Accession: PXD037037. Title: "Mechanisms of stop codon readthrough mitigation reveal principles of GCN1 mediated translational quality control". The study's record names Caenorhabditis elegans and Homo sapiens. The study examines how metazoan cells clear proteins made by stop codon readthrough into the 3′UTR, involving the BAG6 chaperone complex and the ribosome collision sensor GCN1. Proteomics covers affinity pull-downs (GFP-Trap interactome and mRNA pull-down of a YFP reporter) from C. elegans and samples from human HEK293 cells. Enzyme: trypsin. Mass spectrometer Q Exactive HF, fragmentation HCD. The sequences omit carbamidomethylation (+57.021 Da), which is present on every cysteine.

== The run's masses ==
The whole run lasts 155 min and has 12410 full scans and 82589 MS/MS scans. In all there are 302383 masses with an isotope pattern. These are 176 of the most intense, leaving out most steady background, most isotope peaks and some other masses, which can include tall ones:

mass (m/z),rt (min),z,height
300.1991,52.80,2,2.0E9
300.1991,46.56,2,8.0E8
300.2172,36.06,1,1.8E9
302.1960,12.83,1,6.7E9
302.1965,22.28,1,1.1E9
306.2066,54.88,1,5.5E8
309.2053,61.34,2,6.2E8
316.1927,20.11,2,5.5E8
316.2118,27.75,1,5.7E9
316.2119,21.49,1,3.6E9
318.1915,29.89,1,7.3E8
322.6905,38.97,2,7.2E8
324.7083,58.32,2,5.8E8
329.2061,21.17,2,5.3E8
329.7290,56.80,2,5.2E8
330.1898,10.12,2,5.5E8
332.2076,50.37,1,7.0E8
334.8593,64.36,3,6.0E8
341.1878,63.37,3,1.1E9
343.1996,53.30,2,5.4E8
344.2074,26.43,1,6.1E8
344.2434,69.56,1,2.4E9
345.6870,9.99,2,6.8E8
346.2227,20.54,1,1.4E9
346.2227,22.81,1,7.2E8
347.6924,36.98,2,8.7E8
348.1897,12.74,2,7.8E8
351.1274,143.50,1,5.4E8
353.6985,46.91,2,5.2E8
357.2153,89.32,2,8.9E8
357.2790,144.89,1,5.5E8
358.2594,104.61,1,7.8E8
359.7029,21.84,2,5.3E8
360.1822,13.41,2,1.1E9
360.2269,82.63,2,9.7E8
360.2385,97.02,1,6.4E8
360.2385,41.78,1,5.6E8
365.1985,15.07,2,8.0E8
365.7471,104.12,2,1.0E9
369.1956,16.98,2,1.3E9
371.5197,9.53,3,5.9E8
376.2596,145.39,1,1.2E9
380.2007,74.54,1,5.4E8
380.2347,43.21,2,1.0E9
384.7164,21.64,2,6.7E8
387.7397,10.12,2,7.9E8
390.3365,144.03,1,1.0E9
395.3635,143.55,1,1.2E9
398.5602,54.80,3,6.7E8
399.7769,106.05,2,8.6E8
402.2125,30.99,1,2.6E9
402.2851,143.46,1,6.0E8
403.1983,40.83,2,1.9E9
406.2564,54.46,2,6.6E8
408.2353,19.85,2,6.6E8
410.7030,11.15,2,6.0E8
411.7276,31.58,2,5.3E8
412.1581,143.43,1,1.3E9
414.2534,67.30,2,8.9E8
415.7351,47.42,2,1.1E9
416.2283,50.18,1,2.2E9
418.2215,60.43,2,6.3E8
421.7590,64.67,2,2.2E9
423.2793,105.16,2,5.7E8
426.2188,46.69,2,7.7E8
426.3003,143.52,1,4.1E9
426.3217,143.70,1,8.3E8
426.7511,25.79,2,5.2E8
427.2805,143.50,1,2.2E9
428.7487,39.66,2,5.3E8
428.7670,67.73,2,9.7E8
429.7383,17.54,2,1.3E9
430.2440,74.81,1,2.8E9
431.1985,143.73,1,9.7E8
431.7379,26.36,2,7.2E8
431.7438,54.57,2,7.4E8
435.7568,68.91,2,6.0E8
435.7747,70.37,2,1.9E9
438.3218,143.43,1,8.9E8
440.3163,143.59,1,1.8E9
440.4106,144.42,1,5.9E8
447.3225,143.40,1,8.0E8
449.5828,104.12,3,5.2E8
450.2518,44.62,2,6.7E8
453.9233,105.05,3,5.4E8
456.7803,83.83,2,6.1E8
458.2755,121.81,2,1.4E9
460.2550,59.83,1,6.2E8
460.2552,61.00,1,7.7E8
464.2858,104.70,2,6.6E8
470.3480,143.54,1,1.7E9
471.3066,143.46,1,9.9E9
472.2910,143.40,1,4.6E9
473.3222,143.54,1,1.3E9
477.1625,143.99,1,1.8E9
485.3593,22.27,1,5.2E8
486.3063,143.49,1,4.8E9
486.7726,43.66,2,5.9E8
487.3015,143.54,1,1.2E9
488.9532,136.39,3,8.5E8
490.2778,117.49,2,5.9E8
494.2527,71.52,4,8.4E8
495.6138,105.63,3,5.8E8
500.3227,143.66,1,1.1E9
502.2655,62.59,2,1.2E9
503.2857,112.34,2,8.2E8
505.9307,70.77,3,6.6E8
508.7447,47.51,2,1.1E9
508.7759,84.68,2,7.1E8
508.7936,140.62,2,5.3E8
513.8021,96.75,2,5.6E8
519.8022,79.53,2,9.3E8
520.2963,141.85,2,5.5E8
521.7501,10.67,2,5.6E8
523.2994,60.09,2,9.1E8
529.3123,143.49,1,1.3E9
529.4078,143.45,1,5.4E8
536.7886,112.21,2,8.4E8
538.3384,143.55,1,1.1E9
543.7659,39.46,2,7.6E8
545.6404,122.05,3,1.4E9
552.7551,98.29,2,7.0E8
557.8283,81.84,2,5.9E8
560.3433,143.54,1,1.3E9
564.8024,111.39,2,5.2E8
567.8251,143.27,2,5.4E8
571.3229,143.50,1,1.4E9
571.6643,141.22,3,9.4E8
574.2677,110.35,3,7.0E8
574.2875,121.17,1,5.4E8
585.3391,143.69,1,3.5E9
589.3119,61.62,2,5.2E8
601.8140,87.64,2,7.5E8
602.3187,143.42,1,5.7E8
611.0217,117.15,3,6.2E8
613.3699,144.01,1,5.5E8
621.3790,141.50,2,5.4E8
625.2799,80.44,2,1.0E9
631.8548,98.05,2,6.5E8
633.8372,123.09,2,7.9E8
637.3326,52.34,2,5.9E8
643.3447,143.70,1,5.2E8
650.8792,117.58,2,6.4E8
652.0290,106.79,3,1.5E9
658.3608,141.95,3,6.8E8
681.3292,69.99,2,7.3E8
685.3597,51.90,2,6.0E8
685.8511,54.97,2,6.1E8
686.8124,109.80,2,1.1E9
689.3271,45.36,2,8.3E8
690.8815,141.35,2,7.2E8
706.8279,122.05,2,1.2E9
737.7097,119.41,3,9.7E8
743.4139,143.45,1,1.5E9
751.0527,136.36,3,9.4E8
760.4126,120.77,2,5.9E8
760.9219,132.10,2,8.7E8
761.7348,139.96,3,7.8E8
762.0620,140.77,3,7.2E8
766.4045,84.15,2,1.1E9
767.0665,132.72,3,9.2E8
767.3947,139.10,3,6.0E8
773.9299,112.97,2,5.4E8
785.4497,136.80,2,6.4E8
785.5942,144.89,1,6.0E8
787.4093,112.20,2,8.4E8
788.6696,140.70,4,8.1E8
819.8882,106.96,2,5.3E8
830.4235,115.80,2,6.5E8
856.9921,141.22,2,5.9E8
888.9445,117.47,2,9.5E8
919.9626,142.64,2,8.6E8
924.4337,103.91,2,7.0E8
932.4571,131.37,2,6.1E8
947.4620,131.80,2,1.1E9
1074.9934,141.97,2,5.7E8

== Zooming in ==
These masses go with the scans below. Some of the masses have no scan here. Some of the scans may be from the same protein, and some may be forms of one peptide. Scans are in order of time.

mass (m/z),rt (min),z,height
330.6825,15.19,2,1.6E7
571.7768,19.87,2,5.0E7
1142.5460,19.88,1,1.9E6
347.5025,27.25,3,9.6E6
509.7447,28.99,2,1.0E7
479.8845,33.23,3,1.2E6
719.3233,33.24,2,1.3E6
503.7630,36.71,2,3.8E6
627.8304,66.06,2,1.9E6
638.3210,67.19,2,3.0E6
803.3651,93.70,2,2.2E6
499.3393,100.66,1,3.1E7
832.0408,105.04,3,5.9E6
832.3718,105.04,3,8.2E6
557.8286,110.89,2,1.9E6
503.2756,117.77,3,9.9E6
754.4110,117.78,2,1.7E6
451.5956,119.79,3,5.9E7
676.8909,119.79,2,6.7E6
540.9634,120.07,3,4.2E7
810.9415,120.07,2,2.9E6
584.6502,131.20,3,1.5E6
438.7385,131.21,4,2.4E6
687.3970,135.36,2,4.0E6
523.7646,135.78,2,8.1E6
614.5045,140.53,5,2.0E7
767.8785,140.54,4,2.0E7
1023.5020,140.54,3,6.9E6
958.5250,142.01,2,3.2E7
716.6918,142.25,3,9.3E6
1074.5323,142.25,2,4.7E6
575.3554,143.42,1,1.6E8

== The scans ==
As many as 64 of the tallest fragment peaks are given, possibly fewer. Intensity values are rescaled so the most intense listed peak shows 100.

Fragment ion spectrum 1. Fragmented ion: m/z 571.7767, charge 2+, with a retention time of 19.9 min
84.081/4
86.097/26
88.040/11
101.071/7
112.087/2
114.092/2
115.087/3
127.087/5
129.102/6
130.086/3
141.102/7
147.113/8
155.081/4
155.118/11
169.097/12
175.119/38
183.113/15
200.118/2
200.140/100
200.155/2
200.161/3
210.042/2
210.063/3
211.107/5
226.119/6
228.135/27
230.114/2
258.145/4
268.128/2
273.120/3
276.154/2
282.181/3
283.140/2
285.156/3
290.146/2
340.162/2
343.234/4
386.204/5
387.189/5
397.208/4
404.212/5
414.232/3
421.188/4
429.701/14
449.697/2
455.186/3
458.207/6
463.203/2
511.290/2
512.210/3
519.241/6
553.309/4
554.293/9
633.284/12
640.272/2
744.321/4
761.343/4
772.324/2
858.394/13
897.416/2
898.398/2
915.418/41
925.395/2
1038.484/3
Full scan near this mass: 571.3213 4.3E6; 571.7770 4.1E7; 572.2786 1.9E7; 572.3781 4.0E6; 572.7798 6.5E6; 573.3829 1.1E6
Top hit: NIGPQNDQEK
Certainty: 0.99
Could also be: none found
Source protein: Acetyl-CoA hydrolase (acer-1, Q18599)
Fragment assignments: y1 (147.113); y2 (276.154); y3 (404.212); y4 (519.241); y5 (633.284); y6 (761.343); y7 (858.394); y7++ (429.701); y8 (915.418); y8++ (458.207); b2 (228.135); b3 (285.156); y1-H2O (129.102); y1-NH3 (130.086); y2-H2O (258.145); y3-H2O (386.204); y3-NH3 (387.189); y6-NH3 (744.321); y7-NH3++ (421.188); y8-NH3 (898.398); y8-NH3++ (449.697); b2-NH3 (211.107); b3-NH3 (268.128); a2 (200.140); int GP-CO (127.087); int GP (155.081); int PQ (226.119); int GPQ (283.140); int PQN (340.162); int PQND (455.186); imm K-NH3 (84.081); imm L/I (86.097); imm D (88.040); imm Q (101.071)

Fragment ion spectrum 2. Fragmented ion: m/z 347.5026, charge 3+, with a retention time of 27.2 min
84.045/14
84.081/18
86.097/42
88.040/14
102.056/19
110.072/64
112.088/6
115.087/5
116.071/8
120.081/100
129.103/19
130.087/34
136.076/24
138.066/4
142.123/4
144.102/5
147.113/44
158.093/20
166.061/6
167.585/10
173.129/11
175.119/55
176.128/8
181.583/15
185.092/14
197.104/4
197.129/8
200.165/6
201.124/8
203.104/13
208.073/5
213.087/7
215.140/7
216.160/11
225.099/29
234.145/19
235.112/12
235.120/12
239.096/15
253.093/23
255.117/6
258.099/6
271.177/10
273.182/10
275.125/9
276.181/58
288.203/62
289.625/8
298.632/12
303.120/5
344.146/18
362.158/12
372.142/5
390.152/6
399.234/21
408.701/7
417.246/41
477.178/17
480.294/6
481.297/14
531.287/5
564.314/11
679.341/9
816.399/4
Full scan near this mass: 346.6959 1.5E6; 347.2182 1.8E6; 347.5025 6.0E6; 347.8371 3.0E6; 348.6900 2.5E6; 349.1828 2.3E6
Top hit: SHHDFELR
Certainty: 0.99
Could also be: none found
Source protein: ABC transporter domain-containing protein (pmp-5, H2L034)
Fragment assignments: y1 (175.119); y2 (288.203); y3 (417.246); y4 (564.314); y5 (679.341); y6 (816.399); y6++ (408.701); b2 (225.099); b3 (362.158); b3++ (181.583); b4++ (239.096); y1-NH3 (158.093); y2-NH3 (271.177); y3-H2O (399.234); b3-H2O (344.146); a2 (197.104); int HD (253.093); int HH (275.125); int HHD (390.152); imm E-H2O (84.045); imm L/I (86.097); imm D (88.040); imm E (102.056); imm H (110.072); imm R-NH3 (112.088); imm F (120.081)

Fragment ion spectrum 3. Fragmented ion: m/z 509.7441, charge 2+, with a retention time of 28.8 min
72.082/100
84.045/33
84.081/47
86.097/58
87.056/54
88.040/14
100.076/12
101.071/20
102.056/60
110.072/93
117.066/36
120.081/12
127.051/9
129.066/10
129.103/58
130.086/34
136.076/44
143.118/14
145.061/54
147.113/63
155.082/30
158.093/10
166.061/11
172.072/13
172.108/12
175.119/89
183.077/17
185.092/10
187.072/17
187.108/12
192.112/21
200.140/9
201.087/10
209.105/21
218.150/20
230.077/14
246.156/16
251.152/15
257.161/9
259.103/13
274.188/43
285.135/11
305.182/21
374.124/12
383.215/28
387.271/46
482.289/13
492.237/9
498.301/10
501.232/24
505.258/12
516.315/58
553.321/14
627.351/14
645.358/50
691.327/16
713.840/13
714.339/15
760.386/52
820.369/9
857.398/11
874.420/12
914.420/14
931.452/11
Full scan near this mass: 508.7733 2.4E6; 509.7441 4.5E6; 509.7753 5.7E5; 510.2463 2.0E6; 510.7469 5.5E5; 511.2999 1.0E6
Top hit: SGNDEEIVR
Certainty: 0.99
Could also be: none found
Source protein: ABC transporter domain-containing protein (pmp-5, H2L034)
Fragment assignments: y1 (175.119); y2 (274.188); y3 (387.271); y4 (516.315); y5 (645.358); y6 (760.386); y7 (874.420); y8 (931.452); b2 (145.061); b3 (259.103); y1-NH3 (158.093); y2-NH3 (257.161); y4-H2O (498.301); y5-H2O (627.351); y7-NH3 (857.398); y8-NH3 (914.420); b2-H2O (127.051); a2 (117.066); parent-NH3++ (501.232); int GN (172.072); int ND (230.077); imm V (72.082); imm E-H2O (84.045); imm L/I (86.097); imm N (87.056); imm D (88.040); imm E (102.056)

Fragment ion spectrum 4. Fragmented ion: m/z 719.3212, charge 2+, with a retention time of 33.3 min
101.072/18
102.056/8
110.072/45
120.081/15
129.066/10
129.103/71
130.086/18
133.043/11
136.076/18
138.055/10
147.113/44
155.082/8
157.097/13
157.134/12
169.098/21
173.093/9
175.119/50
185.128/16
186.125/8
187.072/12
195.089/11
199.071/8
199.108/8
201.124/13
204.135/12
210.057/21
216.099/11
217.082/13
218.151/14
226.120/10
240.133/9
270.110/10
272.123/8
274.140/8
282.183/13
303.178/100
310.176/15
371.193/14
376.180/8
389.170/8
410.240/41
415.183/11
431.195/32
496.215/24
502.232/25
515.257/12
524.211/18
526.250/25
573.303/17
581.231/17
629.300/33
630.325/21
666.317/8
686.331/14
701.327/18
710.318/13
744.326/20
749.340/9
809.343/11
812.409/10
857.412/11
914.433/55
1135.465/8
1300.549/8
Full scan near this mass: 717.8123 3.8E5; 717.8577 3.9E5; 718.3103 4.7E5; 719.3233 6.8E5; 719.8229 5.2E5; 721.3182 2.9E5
Top hit: GVDDHGIDNPDQR
Certainty: 0.99
Could also be: none found
Source protein: ABC transporter domain-containing protein (pmp-5, H2L034)
Fragment assignments: y1 (175.119); y2 (303.178); y4 (515.257); y5 (629.300); y6 (744.326); y7 (857.412); y8 (914.433); y9++ (526.250); b2 (157.097); b3 (272.123); b5 (524.211); b6 (581.231); b8 (809.343); b11 (1135.465); a2 (129.103); a5 (496.215); parent-H2O++ (710.318); int HG (195.089); imm Q (101.072); imm H (110.072)

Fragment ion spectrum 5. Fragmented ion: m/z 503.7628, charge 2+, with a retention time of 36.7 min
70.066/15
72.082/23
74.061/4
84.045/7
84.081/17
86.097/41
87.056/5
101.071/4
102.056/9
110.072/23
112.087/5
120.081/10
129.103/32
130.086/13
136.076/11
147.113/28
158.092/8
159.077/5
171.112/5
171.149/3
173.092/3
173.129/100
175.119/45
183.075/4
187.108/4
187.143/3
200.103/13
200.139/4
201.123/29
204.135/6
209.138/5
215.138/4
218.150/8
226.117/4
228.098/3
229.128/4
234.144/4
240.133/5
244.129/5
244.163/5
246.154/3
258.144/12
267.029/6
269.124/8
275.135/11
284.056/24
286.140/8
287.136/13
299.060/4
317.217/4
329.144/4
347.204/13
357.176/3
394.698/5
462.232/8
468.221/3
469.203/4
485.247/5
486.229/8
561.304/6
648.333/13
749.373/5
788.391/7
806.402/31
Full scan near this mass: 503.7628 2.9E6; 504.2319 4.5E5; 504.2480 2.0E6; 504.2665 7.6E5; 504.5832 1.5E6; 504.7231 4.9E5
Top hit: SLGTSVDTAR
Certainty: 0.99
Could also be: none found
Source protein: Acetyl-CoA hydrolase (acer-1, Q18599)
Fragment assignments: y1 (175.119); y2 (246.154); y3 (347.204); y4 (462.232); y5 (561.304); y6 (648.333); y7 (749.373); y8 (806.402); b2 (201.123); b3 (258.144); y1-NH3 (158.092); y2-NH3 (229.128); y8-H2O (788.391); y8-H2O++ (394.698); b3-H2O (240.133); a2 (173.129); int GT (159.077); int LG (171.112); int TA (173.092); int SV (187.108); imm V (72.082); imm T (74.061); imm L/I (86.097); imm R-NH3 (112.087)

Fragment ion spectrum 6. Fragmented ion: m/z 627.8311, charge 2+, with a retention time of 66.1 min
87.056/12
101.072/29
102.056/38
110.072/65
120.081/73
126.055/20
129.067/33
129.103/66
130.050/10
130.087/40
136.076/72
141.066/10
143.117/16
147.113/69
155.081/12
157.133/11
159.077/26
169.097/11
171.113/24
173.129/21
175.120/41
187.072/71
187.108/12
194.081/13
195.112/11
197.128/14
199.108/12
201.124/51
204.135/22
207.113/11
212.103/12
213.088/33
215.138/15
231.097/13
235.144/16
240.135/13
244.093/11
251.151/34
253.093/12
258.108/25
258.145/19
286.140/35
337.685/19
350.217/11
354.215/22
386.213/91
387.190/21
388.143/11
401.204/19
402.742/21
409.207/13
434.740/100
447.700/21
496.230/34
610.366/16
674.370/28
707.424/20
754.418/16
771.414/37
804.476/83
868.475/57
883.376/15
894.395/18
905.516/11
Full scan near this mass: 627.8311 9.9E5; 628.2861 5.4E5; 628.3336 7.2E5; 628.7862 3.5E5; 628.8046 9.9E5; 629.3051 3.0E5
Top hit: GEVTPPPAM(ox)LAR
Certainty: 0.99
Could also be: none found
Source protein: Palmitoyl-CoA hydrolase (C17C3.1, Q9BIA9)
Fragment assignments: y1 (175.120); y6 (674.370); y6++ (337.685); y7 (771.414); y7++ (386.213); y8 (868.475); y8++ (434.740); b2 (187.072); b3 (286.140); b4 (387.190); y6-CH4SO (610.366); y7-CH4SO (707.424); y7-CH4SO++ (354.215); y8-CH4SO (804.476); y8-CH4SO++ (402.742); y9-CH4SO (905.516); a2 (159.077); a3 (258.145); imm E (102.056)

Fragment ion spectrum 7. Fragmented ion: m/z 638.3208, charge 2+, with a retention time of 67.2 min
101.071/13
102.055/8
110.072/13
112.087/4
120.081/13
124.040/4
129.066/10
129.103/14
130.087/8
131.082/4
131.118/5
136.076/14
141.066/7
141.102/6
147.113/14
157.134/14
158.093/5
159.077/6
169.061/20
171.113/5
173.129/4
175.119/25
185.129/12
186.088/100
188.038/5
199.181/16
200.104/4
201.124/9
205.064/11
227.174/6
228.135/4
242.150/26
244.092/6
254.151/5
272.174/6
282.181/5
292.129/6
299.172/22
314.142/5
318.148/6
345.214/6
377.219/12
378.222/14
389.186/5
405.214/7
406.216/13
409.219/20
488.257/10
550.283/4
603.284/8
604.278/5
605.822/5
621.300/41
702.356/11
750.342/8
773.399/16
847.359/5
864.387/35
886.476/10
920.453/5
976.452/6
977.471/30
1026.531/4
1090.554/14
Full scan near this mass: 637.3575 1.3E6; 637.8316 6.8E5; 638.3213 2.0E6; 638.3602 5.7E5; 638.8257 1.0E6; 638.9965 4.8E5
Top hit: GQIINEPDYAR
Certainty: 0.99
Could also be: none found
Source protein: SWI/SNF chromatin remodeling complex subunit swsn-7 (swsn-7, Q09441)
Fragment assignments: y1 (175.119); y3 (409.219); y5 (621.300); y6 (750.342); y7 (864.387); y8 (977.471); y9 (1090.554); b2 (186.088); b3 (299.172); y5-H2O (603.284); y5-NH3 (604.278); y7-NH3 (847.359); b2-NH3 (169.061); a2 (158.093); int II-CO (199.181); int II (227.174); int IN (228.135); int QI (242.150); int NE (244.092); imm Q (101.071); imm E (102.055); imm R-NH3 (112.087); imm Y (136.076)

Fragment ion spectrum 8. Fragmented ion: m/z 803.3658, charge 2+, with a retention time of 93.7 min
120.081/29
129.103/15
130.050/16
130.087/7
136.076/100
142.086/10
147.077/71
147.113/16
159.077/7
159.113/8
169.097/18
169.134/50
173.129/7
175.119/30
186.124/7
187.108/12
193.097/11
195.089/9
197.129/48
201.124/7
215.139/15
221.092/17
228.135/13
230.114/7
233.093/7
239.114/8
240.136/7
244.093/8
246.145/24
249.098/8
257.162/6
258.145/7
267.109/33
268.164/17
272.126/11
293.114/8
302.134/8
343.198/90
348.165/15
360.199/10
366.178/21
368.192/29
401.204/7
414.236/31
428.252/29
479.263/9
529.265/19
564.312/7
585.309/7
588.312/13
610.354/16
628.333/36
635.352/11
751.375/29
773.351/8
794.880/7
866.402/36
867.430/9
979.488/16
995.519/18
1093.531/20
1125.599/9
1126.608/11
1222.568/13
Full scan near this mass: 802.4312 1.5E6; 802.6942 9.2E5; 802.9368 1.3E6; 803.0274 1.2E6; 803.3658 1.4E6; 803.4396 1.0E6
Top hit: YGYENLDYANVER
Certainty: 0.99
Could also be: none found
Source protein: UBA domain-containing protein (CELE_F49C12.9, P90879)
Fragment assignments: y1 (175.119); y5 (588.312); y6 (751.375); y7 (866.402); y8 (979.488); y9 (1093.531); y10 (1222.568); b2 (221.092); a2 (193.097); imm Y (136.076)

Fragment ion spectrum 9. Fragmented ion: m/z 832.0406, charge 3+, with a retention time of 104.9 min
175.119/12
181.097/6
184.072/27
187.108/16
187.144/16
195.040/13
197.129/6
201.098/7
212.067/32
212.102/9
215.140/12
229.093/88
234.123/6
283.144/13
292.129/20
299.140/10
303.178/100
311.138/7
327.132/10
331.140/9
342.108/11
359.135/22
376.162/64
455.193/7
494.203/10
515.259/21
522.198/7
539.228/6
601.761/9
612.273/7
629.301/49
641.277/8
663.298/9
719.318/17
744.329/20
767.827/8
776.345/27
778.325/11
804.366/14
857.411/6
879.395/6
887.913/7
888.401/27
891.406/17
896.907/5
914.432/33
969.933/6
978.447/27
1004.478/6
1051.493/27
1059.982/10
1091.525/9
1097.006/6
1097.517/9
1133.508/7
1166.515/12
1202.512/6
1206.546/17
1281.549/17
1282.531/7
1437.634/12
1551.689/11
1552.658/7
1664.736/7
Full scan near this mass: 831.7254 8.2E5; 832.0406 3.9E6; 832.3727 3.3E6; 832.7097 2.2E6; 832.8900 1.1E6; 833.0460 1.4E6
Relative to scan 4, the neutral mass is about 1056.47 Da heavier. The peaks in common include that scan's y1, y2, y4, y5, y6, y7 and y8.
Top hit: NNFYYQLNGVDDHGIDNPDQR
Certainty: 0.99
Could also be: none found
Source protein: ABC transporter domain-containing protein (pmp-5, H2L034)
Fragment assignments: y1 (175.119); y2 (303.178); y4 (515.259); y5 (629.301); y6 (744.329); y7 (857.411); y8 (914.432); y9 (1051.493); y10 (1166.515); y11 (1281.549); y11++ (641.277); y13 (1437.634); y13++ (719.318); y14 (1551.689); y14++ (776.345); y16++ (896.907); y17++ (978.447); y18++ (1059.982); y19++ (1133.508); b2 (229.093); b3 (376.162); b4 (539.228); y5-NH3 (612.273); y14-NH3++ (767.827); y16-H2O++ (887.913); y16-NH3++ (888.401); y17-NH3++ (969.933); b2-NH3 (212.067); b3-NH3 (359.135); b4-NH3 (522.198); a2 (201.098); int NP (212.102); int FY-CO (283.144); int YQ (292.129); int YY-CO (299.140); int FY (311.138); int YY (327.132); int YYQ (455.193)

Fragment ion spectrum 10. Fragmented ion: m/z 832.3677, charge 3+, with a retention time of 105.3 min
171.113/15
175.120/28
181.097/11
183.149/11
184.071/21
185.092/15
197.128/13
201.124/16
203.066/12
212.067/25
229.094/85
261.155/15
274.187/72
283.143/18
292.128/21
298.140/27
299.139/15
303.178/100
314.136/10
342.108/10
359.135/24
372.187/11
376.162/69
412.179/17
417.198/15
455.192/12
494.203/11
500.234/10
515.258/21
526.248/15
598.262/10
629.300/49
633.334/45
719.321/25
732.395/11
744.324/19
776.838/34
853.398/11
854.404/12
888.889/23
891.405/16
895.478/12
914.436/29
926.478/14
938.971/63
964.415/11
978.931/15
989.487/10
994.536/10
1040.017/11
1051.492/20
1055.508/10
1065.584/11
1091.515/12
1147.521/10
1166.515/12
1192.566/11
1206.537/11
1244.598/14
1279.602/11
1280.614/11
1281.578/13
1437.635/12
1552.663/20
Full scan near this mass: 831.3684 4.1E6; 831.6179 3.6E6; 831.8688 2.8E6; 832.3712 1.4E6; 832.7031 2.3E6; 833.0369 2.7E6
Relative to scan 9, the neutral mass is about 0.98 Da heavier. The peaks in common include scan 9's y4, y5, y6, y8, y9, y10, y13 and y13++. Shifted by that mass, divided by the ion's charge: that scan's y14 to 1552.663, y14++ to 776.838, y17++ to 978.931.
Top hit: NNFYYQLN(deam)GVDDHGIDNPDQR
Certainty: 0.99
Could also be: none found
Source protein: ABC transporter domain-containing protein (pmp-5, H2L034)
Fragment assignments: y1 (175.120); y2 (303.178); y4 (515.258); y5 (629.300); y6 (744.324); y8 (914.436); y9 (1051.492); y9++ (526.248); y10 (1166.515); y13 (1437.635); y13++ (719.321); y14 (1552.663); y14++ (776.838); y17++ (978.931); b2 (229.094); b3 (376.162); y16-NH3++ (888.889); b2-NH3 (212.067); b3-NH3 (359.135); int GI (171.113); int YQ (292.128); int YYQ (455.192)

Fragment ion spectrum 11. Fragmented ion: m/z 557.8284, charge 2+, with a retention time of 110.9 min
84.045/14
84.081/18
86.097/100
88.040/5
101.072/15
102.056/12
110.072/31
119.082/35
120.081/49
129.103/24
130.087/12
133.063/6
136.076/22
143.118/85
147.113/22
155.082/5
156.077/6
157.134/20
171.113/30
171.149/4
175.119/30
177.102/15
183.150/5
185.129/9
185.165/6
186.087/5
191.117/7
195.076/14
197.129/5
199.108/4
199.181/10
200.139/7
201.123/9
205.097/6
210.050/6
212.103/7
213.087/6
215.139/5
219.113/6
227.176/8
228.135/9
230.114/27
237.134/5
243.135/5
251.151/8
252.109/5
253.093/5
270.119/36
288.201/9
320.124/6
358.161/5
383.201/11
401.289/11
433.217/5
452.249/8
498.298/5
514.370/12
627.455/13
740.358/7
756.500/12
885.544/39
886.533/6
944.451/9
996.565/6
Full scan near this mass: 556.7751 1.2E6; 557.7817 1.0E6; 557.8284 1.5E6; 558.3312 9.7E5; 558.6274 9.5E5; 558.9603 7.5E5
Top hit: TQEELLILR
Certainty: 0.99
Could also be: none found
Source protein: Chromodomain and Helicase Domain protein (chd-7, O61845)
Fragment assignments: y1 (175.119); y2 (288.201); y3 (401.289); y4 (514.370); y5 (627.455); y6 (756.500); y7 (885.544); b2 (230.114); y8-NH3 (996.565); y8-H2O++ (498.298); b2-H2O (212.103); b2-NH3 (213.087); imm E-H2O (84.045); imm L/I (86.097); imm Q (101.072); imm E (102.056)

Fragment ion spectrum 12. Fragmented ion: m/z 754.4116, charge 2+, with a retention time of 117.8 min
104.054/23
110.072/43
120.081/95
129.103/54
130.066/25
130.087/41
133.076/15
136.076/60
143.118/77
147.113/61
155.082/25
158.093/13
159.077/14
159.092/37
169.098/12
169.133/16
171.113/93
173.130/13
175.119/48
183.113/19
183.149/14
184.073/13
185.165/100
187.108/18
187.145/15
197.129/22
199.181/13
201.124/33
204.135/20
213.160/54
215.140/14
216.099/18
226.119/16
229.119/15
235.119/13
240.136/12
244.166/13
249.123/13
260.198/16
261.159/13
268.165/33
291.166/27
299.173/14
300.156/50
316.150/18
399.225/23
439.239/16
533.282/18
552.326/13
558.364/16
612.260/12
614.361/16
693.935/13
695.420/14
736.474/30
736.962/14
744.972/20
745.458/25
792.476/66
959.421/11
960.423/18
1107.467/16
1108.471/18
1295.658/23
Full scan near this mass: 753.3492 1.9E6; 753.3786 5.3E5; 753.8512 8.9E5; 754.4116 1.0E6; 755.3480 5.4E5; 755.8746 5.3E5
Top hit: VIADMWPHQGILK
Certainty: 0.99
Could also be: none found
Source protein: ABC transporter domain-containing protein (pmp-5, H2L034)
Fragment assignments: y1 (147.113); y2 (260.198); y5 (558.364); y6 (695.420); y7 (792.476); y11 (1295.658); b2 (213.160); b4 (399.225); y1-H2O (129.103); y1-NH3 (130.087); a2 (185.165); int QGI (299.173); int IAD (300.156); int PHQGI (533.282); imm M (104.054); imm H (110.072); imm W (159.092)

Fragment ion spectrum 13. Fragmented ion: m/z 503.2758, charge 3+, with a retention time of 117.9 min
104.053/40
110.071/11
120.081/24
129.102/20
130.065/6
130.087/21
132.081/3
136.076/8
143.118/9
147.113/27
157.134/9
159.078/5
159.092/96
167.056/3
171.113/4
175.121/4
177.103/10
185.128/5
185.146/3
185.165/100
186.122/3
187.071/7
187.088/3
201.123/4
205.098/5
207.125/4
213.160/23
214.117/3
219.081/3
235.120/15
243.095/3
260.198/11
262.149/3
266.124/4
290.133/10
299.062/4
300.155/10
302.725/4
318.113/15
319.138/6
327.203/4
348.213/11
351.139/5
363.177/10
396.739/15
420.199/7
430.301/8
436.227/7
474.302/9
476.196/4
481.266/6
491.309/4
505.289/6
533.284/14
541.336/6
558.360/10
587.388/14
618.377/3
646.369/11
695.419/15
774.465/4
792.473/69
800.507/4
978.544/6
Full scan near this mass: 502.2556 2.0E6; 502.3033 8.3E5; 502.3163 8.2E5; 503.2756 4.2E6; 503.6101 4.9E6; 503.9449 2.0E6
The same neutral mass as scan 12, in a different charge state and at about the same time. Shared peaks include that scan's b2, y1, y2, y5, y6 and y7.
Top hit: VIADMWPHQGILK
Certainty: 0.99
Could also be: none found
Source protein: ABC transporter domain-containing protein (pmp-5, H2L034)
Fragment assignments: y1 (147.113); y2 (260.198); y4 (430.301); y5 (558.360); y6 (695.419); y6++ (348.213); y7 (792.473); y7++ (396.739); y8 (978.544); b2 (213.160); y1-H2O (129.102); y1-NH3 (130.087); y5-NH3 (541.336); y8-NH3++ (481.266); a2 (185.165); int GI-CO (143.118); int IA-CO (157.134); int AD-CO (159.078); int GI (171.113); int IA (185.128); int AD (187.071); int PH-CO (207.125); int PH (235.120); int HQ (266.124); int IAD (300.155); int ADM (318.113); int PHQ (363.177); int PHQG (420.199); int HQGI (436.227); int PHQGI (533.284); int PHQGIL (646.369); imm M (104.053); imm H (110.071); imm W (159.092)

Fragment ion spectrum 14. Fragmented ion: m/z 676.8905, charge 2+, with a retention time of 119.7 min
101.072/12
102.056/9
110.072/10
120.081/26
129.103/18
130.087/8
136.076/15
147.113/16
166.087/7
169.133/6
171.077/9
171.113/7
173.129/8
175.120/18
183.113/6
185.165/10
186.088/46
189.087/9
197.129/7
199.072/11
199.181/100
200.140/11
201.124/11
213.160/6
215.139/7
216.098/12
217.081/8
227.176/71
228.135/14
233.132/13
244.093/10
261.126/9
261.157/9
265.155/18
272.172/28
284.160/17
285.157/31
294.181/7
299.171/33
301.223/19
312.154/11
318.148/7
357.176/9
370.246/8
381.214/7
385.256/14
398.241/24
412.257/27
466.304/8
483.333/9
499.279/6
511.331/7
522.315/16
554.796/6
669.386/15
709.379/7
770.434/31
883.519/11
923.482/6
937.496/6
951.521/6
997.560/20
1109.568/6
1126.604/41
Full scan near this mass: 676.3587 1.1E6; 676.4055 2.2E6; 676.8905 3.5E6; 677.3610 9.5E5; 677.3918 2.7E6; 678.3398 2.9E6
Top hit: IIENLTFHLPR
Certainty: 0.99
Could also be: none found
Source protein: ABC transporter domain-containing protein (pmp-5, H2L034)
Fragment assignments: y1 (175.120); y2 (272.172); y3 (385.256); y4 (522.315); y5 (669.386); y6 (770.434); y7 (883.519); y8 (997.560); y8++ (499.279); y9 (1126.604); b2 (227.176); y9-NH3 (1109.568); y9-H2O++ (554.796); a2 (199.181); int LT-H2O (197.129); int NL-CO (200.140); int LT (215.139); int EN-CO (216.098); int NL (228.135); int EN (244.093); int IEN (357.176); imm E (102.056); imm H (110.072); imm F (120.081)

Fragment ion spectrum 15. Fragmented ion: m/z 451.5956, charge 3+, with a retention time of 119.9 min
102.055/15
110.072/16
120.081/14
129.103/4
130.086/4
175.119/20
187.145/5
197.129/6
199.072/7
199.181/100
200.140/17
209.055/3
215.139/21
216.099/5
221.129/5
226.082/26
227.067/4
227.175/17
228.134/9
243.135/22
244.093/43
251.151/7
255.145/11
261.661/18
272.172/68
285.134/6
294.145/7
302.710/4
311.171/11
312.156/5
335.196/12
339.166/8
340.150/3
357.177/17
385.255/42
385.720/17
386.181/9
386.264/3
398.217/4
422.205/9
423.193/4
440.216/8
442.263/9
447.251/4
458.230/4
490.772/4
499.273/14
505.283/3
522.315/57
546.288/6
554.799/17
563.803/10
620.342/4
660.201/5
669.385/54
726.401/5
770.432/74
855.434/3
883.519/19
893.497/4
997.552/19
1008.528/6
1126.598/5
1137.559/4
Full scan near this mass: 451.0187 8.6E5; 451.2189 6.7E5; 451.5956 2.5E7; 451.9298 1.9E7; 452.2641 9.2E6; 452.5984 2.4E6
The same neutral mass as scan 14, at another charge and at about the same time. The peaks in common include that scan's y2, y3, y4, y5, y6, y7, y8 and y9.
Top hit: IIENLTFHLPR
Certainty: 0.99
Could also be: none found
Source protein: ABC transporter domain-containing protein (pmp-5, H2L034)
Fragment assignments: y1 (175.119); y2 (272.172); y3 (385.255); y4 (522.315); y4++ (261.661); y5 (669.385); y5++ (335.196); y6 (770.432); y6++ (385.720); y7 (883.519); y7++ (442.263); y8 (997.552); y9 (1126.598); y9++ (563.803); y10++ (620.342); b2 (227.175); y2-NH3 (255.145); y4-NH3 (505.283); y8-NH3++ (490.772); y9-H2O++ (554.799); a2 (199.181); int LT-CO (187.145); int LT-H2O (197.129); int NL-CO (200.140); int LT (215.139); int EN-CO (216.099); int EN-H2O (226.082); int NL (228.134); int IE (243.135); int EN (244.093); int HL (251.151); int FH (285.134); int IEN-H2O (339.166); int IEN (357.177); int TFH (386.181); int FHL (398.217); imm E (102.055); imm H (110.072); imm F (120.081)

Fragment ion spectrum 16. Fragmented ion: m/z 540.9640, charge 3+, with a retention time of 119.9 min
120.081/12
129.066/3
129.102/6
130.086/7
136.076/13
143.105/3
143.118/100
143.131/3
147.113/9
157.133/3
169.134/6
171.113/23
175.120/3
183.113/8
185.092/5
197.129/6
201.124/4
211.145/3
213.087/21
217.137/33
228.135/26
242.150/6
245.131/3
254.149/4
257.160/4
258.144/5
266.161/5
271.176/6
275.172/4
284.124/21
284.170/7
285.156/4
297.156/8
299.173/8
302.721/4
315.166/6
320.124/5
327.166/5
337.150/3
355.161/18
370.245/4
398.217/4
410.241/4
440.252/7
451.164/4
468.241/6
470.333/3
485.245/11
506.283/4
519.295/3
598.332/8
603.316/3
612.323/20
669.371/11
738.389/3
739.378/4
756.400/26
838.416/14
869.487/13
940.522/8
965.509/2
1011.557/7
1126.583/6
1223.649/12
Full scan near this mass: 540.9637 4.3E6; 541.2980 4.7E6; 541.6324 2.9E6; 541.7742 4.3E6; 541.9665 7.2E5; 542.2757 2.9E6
Top hit: GIGAVPDAALSALSNHK
Certainty: 0.99
Could also be: none found
Source protein: Acetyl-CoA hydrolase (acer-1, Q18599)
Fragment assignments: y1 (147.113); y2 (284.170); y3 (398.217); y4 (485.245); y5 (598.332); y6 (669.371); y7 (756.400); y8 (869.487); y9 (940.522); y10 (1011.557); y10++ (506.283); y11 (1126.583); y12++ (612.323); b2 (171.113); b3 (228.135); b4 (299.173); b14 (1223.649); y1-H2O (129.102); y1-NH3 (130.086); y2-H2O (266.161); y7-H2O (738.389); y7-NH3 (739.378); y12-H2O++ (603.316); a2 (143.118); a4 (271.176); int GA (129.066); int VP-CO (169.134); int LS-H2O (183.113); int PD-CO (185.092); int VP (197.129); int LS (201.124); int PD (213.087); int IGA (242.150); int PDA (284.124); int LSN-H2O (297.156); int LSN (315.166); int PDAA (355.161)

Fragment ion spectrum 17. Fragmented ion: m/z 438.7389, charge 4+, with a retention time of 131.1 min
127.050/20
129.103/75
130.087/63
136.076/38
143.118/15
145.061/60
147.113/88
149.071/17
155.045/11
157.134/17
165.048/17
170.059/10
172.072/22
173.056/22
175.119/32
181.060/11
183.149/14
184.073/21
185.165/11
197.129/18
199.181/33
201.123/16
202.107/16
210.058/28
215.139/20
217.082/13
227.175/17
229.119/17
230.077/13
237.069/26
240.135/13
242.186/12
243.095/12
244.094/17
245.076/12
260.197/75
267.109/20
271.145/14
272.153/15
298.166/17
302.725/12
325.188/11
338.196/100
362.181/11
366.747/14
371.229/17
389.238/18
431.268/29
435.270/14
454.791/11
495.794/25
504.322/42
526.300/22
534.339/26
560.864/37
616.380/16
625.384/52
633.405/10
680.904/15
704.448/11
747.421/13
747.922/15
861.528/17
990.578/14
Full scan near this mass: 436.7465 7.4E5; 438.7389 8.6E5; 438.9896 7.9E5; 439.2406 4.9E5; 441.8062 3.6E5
Top hit: SGNDEEIVRILHELK
Certainty: 0.99
Could also be: none found
Source protein: ABC transporter domain-containing protein (pmp-5, H2L034)
Fragment assignments: y1 (147.113); y2 (260.197); y3 (389.238); y4 (526.300); y7++ (454.791); y8++ (504.322); y9++ (560.864); y10++ (625.384); y12++ (747.421); b2 (145.061); y1-H2O (129.103); y1-NH3 (130.087); y2-H2O (242.186); y3-H2O (371.229); y10-H2O++ (616.380); y11-H2O++ (680.904); b2-H2O (127.050); y12++ isotope (747.922)

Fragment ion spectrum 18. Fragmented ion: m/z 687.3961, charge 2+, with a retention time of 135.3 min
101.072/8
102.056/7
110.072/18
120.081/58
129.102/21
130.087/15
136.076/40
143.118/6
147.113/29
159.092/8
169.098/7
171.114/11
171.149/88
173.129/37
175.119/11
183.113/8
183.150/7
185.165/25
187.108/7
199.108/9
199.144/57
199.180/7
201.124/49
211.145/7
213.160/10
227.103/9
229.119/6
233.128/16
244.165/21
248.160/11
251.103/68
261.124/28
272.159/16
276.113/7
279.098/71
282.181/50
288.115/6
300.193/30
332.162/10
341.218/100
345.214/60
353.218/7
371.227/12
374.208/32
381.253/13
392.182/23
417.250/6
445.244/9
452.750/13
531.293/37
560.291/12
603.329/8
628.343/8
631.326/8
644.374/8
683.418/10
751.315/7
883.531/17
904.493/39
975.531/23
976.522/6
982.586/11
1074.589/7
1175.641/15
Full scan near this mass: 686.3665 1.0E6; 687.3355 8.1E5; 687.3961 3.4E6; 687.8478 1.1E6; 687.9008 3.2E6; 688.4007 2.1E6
Top hit: VVTVAPYIWPTK
Certainty: 0.99
Could also be: none found
Source protein: Heavy metal tolerance factor 1 (hmt-1, G5EFD4)
Fragment assignments: y1 (147.113); y2 (248.160); y3 (345.214); y4 (531.293); y5 (644.374); y7 (904.493); y7++ (452.750); y8 (975.531); y9 (1074.589); y10 (1175.641); b2 (199.144); b3 (300.193); y1-H2O (129.102); y1-NH3 (130.087); b3-H2O (282.181); b4-H2O (381.253); a2 (171.149); int TVA (272.159); int APY (332.162); int VTVA (371.227); int PYI (374.208); int APYI (445.244); int PYIW (560.291); imm Y (136.076); imm W (159.092)

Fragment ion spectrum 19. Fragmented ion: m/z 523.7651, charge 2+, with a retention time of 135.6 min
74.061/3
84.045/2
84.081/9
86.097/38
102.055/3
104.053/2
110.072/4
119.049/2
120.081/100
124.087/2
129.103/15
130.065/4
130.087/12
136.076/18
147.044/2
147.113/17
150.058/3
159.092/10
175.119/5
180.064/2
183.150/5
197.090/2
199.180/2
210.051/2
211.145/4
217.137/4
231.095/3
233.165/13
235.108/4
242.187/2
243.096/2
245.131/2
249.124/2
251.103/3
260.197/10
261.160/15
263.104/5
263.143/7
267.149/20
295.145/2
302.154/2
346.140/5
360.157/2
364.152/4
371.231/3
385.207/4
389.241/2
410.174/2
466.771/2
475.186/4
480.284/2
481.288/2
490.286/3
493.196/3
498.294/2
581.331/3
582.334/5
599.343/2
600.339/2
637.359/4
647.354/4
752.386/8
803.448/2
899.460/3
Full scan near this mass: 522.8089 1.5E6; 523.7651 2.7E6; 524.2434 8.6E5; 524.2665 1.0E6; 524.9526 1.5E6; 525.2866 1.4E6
Top hit: FFDFTELK
Certainty: 0.99
Could also be: none found
Source protein: Palmitoyl-CoA hydrolase (C17C3.1, Q9BIA9)
Fragment assignments: y1 (147.113); y2 (260.197); y3 (389.241); y4 (490.286); y5 (637.359); y6 (752.386); y7 (899.460); b2 (295.145); b3 (410.174); y1-H2O (129.103); y1-NH3 (130.087); y2-H2O (242.187); y3-H2O (371.231); a2 (267.149); int FD-CO (235.108); int FT (249.124); int FD (263.104); int DFT-H2O (346.140); int DFT (364.152); int DFTE (493.196); imm T (74.061); imm E-H2O (84.045); imm K-NH3 (84.081); imm L/I (86.097); imm E (102.055); imm F (120.081)

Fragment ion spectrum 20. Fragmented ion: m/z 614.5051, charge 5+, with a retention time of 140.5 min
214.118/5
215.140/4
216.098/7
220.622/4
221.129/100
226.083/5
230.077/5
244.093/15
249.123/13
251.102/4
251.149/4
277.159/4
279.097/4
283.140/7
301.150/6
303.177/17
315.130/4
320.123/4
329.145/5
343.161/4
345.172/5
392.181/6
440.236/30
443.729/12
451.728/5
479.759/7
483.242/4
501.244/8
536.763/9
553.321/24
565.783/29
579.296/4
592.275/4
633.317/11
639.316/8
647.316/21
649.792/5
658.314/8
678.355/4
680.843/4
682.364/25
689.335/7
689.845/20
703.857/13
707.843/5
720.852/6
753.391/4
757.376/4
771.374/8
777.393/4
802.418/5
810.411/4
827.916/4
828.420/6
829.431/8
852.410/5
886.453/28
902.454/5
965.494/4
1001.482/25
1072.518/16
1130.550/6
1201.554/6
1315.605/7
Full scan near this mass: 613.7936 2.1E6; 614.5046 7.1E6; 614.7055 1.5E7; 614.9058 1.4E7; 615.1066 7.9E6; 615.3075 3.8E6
Top hit: TFGDGVIHVSHIDYLVNEADGFELHQR
Certainty: 0.99
Could also be: none found
Source protein: Acetyl-CoA hydrolase (acer-1, Q18599)
Fragment assignments: y2 (303.177); y3 (440.236); y3++ (220.622); y4 (553.321); y5 (682.364); y6 (829.431); y7 (886.453); y7++ (443.729); y8 (1001.482); y8++ (501.244); y9 (1072.518); y9++ (536.763); y10 (1201.554); y11 (1315.605); y12++ (707.843); b2 (249.123); b13++ (689.845); b14++ (771.374); b15++ (827.916); y10-H2O++ (592.275); y11-NH3++ (649.792); b13-H2O++ (680.843); a2 (221.129); int VN (214.118); int NE-CO (216.098); int NE-H2O (226.083); int GDG (230.077); int NE (244.093); int DY-CO (251.102); int IH (251.149); int DY (279.097); int NEA (315.130); int FGD (320.123); int GDGV (329.145); int VNE (343.161); int IDY (392.181); b15++ isotope (828.420)

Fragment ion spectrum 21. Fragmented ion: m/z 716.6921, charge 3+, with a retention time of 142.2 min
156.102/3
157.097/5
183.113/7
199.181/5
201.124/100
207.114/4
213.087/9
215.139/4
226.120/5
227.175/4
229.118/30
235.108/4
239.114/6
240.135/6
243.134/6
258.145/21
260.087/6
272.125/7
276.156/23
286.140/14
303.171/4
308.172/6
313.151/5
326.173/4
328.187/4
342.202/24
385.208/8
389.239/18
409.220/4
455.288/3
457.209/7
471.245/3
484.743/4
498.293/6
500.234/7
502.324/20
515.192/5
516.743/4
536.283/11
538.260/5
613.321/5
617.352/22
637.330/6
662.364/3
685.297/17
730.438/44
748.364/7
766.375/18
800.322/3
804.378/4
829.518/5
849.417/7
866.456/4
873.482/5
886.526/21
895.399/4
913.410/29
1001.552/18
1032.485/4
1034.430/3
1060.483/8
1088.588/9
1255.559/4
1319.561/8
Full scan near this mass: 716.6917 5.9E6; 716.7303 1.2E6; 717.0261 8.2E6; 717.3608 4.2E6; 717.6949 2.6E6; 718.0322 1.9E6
Top hit: DLGIHTEM(ox)FSDGVLDLIEK
Certainty: 0.99
Could also be: none found
Source protein: Acetyl-CoA hydrolase (acer-1, Q18599)
Fragment assignments: y2 (276.156); y3 (389.239); y4 (502.324); y5 (617.352); y6 (730.438); y8 (886.526); y9 (1001.552); y10 (1088.588); b2 (229.118); b3 (286.140); b5 (536.283); b6 (637.330); b7 (766.375); b8 (913.410); b8++ (457.209); b9 (1060.483); b12 (1319.561); b7-H2O (748.364); b8-CH4SO (849.417); b8-H2O (895.399); b12-CH4SO (1255.559); a2 (201.124); a3 (258.145); a9 (1032.485); int GV (157.097); int LI-CO (199.181); int FS-CO (207.114); int IE-CO (215.139); int LI (227.175); int FS (235.108); int HT (239.114); int IE (243.134); int SDG (260.087); int DGV (272.125); int GIH (308.172); int VLD (328.187); int LDL (342.202); int DGVL (385.208); int GIHT (409.220); int LDLI (455.288); int DLIE (471.245); int HTEM(ox) (515.192)

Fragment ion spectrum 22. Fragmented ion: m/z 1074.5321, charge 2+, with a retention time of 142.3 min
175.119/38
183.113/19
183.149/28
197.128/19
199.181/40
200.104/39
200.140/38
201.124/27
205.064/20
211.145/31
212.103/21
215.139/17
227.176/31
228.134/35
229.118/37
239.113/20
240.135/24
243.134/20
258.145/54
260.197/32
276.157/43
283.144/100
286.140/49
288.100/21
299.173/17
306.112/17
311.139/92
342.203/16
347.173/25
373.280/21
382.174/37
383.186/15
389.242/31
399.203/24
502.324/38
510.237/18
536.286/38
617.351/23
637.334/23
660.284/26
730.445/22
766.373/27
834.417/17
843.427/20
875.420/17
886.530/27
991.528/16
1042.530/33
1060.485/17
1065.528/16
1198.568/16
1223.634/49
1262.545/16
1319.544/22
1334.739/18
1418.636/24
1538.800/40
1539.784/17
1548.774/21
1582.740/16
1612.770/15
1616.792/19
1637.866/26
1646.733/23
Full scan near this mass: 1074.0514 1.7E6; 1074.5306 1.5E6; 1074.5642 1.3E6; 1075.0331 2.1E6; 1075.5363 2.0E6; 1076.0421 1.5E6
Same neutral mass as scan 21, in a different charge state and at about the same time. Recurring here: scan 21's b9, b12, y2, y3, y4, y5, y6 and y8.
Top hit: DLGIHTEM(ox)FSDGVLDLIEK
Certainty: 0.99
Could also be: none found
Source protein: Acetyl-CoA hydrolase (acer-1, Q18599)
Fragment assignments: y2 (276.157); y3 (389.242); y4 (502.324); y5 (617.351); y6 (730.445); y8 (886.530); y14 (1612.770); y15++ (875.420); b2 (229.118); b3 (286.140); b5 (536.286); b6 (637.334); b7 (766.373); b9 (1060.485); b11 (1262.545); b12 (1319.544); b12++ (660.284); b13 (1418.636); b15 (1646.733); y14-CH4SO (1548.774); y15-CH4SO++ (843.427); b15-CH4SO (1582.740); a2 (201.124); a3 (258.145); parent-CH4SO++ (1042.530); parent-H2O++ (1065.528); int LDL (342.203)

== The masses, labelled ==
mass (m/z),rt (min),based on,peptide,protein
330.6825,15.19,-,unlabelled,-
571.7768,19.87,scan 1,NIGPQNDQEK,acer-1
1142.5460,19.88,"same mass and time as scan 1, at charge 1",NIGPQNDQEK,acer-1
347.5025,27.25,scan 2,SHHDFELR,pmp-5
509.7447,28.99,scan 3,SGNDEEIVR,pmp-5
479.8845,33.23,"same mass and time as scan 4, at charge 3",GVDDHGIDNPDQR,pmp-5
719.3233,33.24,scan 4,GVDDHGIDNPDQR,pmp-5
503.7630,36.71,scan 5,SLGTSVDTAR,acer-1
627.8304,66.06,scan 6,GEVTPPPAM(ox)LAR,C17C3.1
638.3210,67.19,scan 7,GQIINEPDYAR,swsn-7
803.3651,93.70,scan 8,YGYENLDYANVER,UBA domain-containing protein (P90879)
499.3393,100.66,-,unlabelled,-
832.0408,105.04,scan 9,NNFYYQLNGVDDHGIDNPDQR,pmp-5
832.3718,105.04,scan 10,NNFYYQLN(deam)GVDDHGIDNPDQR,pmp-5
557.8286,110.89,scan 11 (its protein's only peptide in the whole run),TQEELLILR,chd-7 (rests on one peptide)
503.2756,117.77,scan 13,VIADMWPHQGILK,pmp-5
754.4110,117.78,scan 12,VIADMWPHQGILK,pmp-5
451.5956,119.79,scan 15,IIENLTFHLPR,pmp-5
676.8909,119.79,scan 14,IIENLTFHLPR,pmp-5
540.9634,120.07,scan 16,GIGAVPDAALSALSNHK,acer-1
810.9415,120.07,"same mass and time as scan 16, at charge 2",GIGAVPDAALSALSNHK,acer-1
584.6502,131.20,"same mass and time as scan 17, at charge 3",SGNDEEIVRILHELK,pmp-5
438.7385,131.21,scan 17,SGNDEEIVRILHELK,pmp-5
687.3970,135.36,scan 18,VVTVAPYIWPTK,hmt-1
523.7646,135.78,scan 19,FFDFTELK,C17C3.1
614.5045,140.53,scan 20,TFGDGVIHVSHIDYLVNEADGFELHQR,acer-1
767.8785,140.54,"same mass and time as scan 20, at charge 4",TFGDGVIHVSHIDYLVNEADGFELHQR,acer-1
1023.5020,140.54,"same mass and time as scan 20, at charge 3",TFGDGVIHVSHIDYLVNEADGFELHQR,acer-1
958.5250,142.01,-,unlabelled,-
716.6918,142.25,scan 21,DLGIHTEM(ox)FSDGVLDLIEK,acer-1
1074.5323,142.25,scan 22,DLGIHTEM(ox)FSDGVLDLIEK,acer-1
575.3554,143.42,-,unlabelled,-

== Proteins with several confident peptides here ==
- Scans 1, 5, 16, 20, 21 and 22: 5 peptides of Acetyl-CoA hydrolase (acer-1, Q18599). These scans cover residues 164-173, 193-229 and 249-284 of its 471 residues.
- Scans 2, 3, 4, 9, 10, 12, 13, 14, 15 and 17: 7 peptides of ABC transporter domain-containing protein (pmp-5, H2L034). These scans cover residues 122-142, 396-406, 426-438, 477-491 and 574-581 of its 598 residues.
- Scans 6 and 19: 2 peptides of Palmitoyl-CoA hydrolase (C17C3.1, Q9BIA9). These scans cover residues 54-61 and 195-206 of its 357 residues.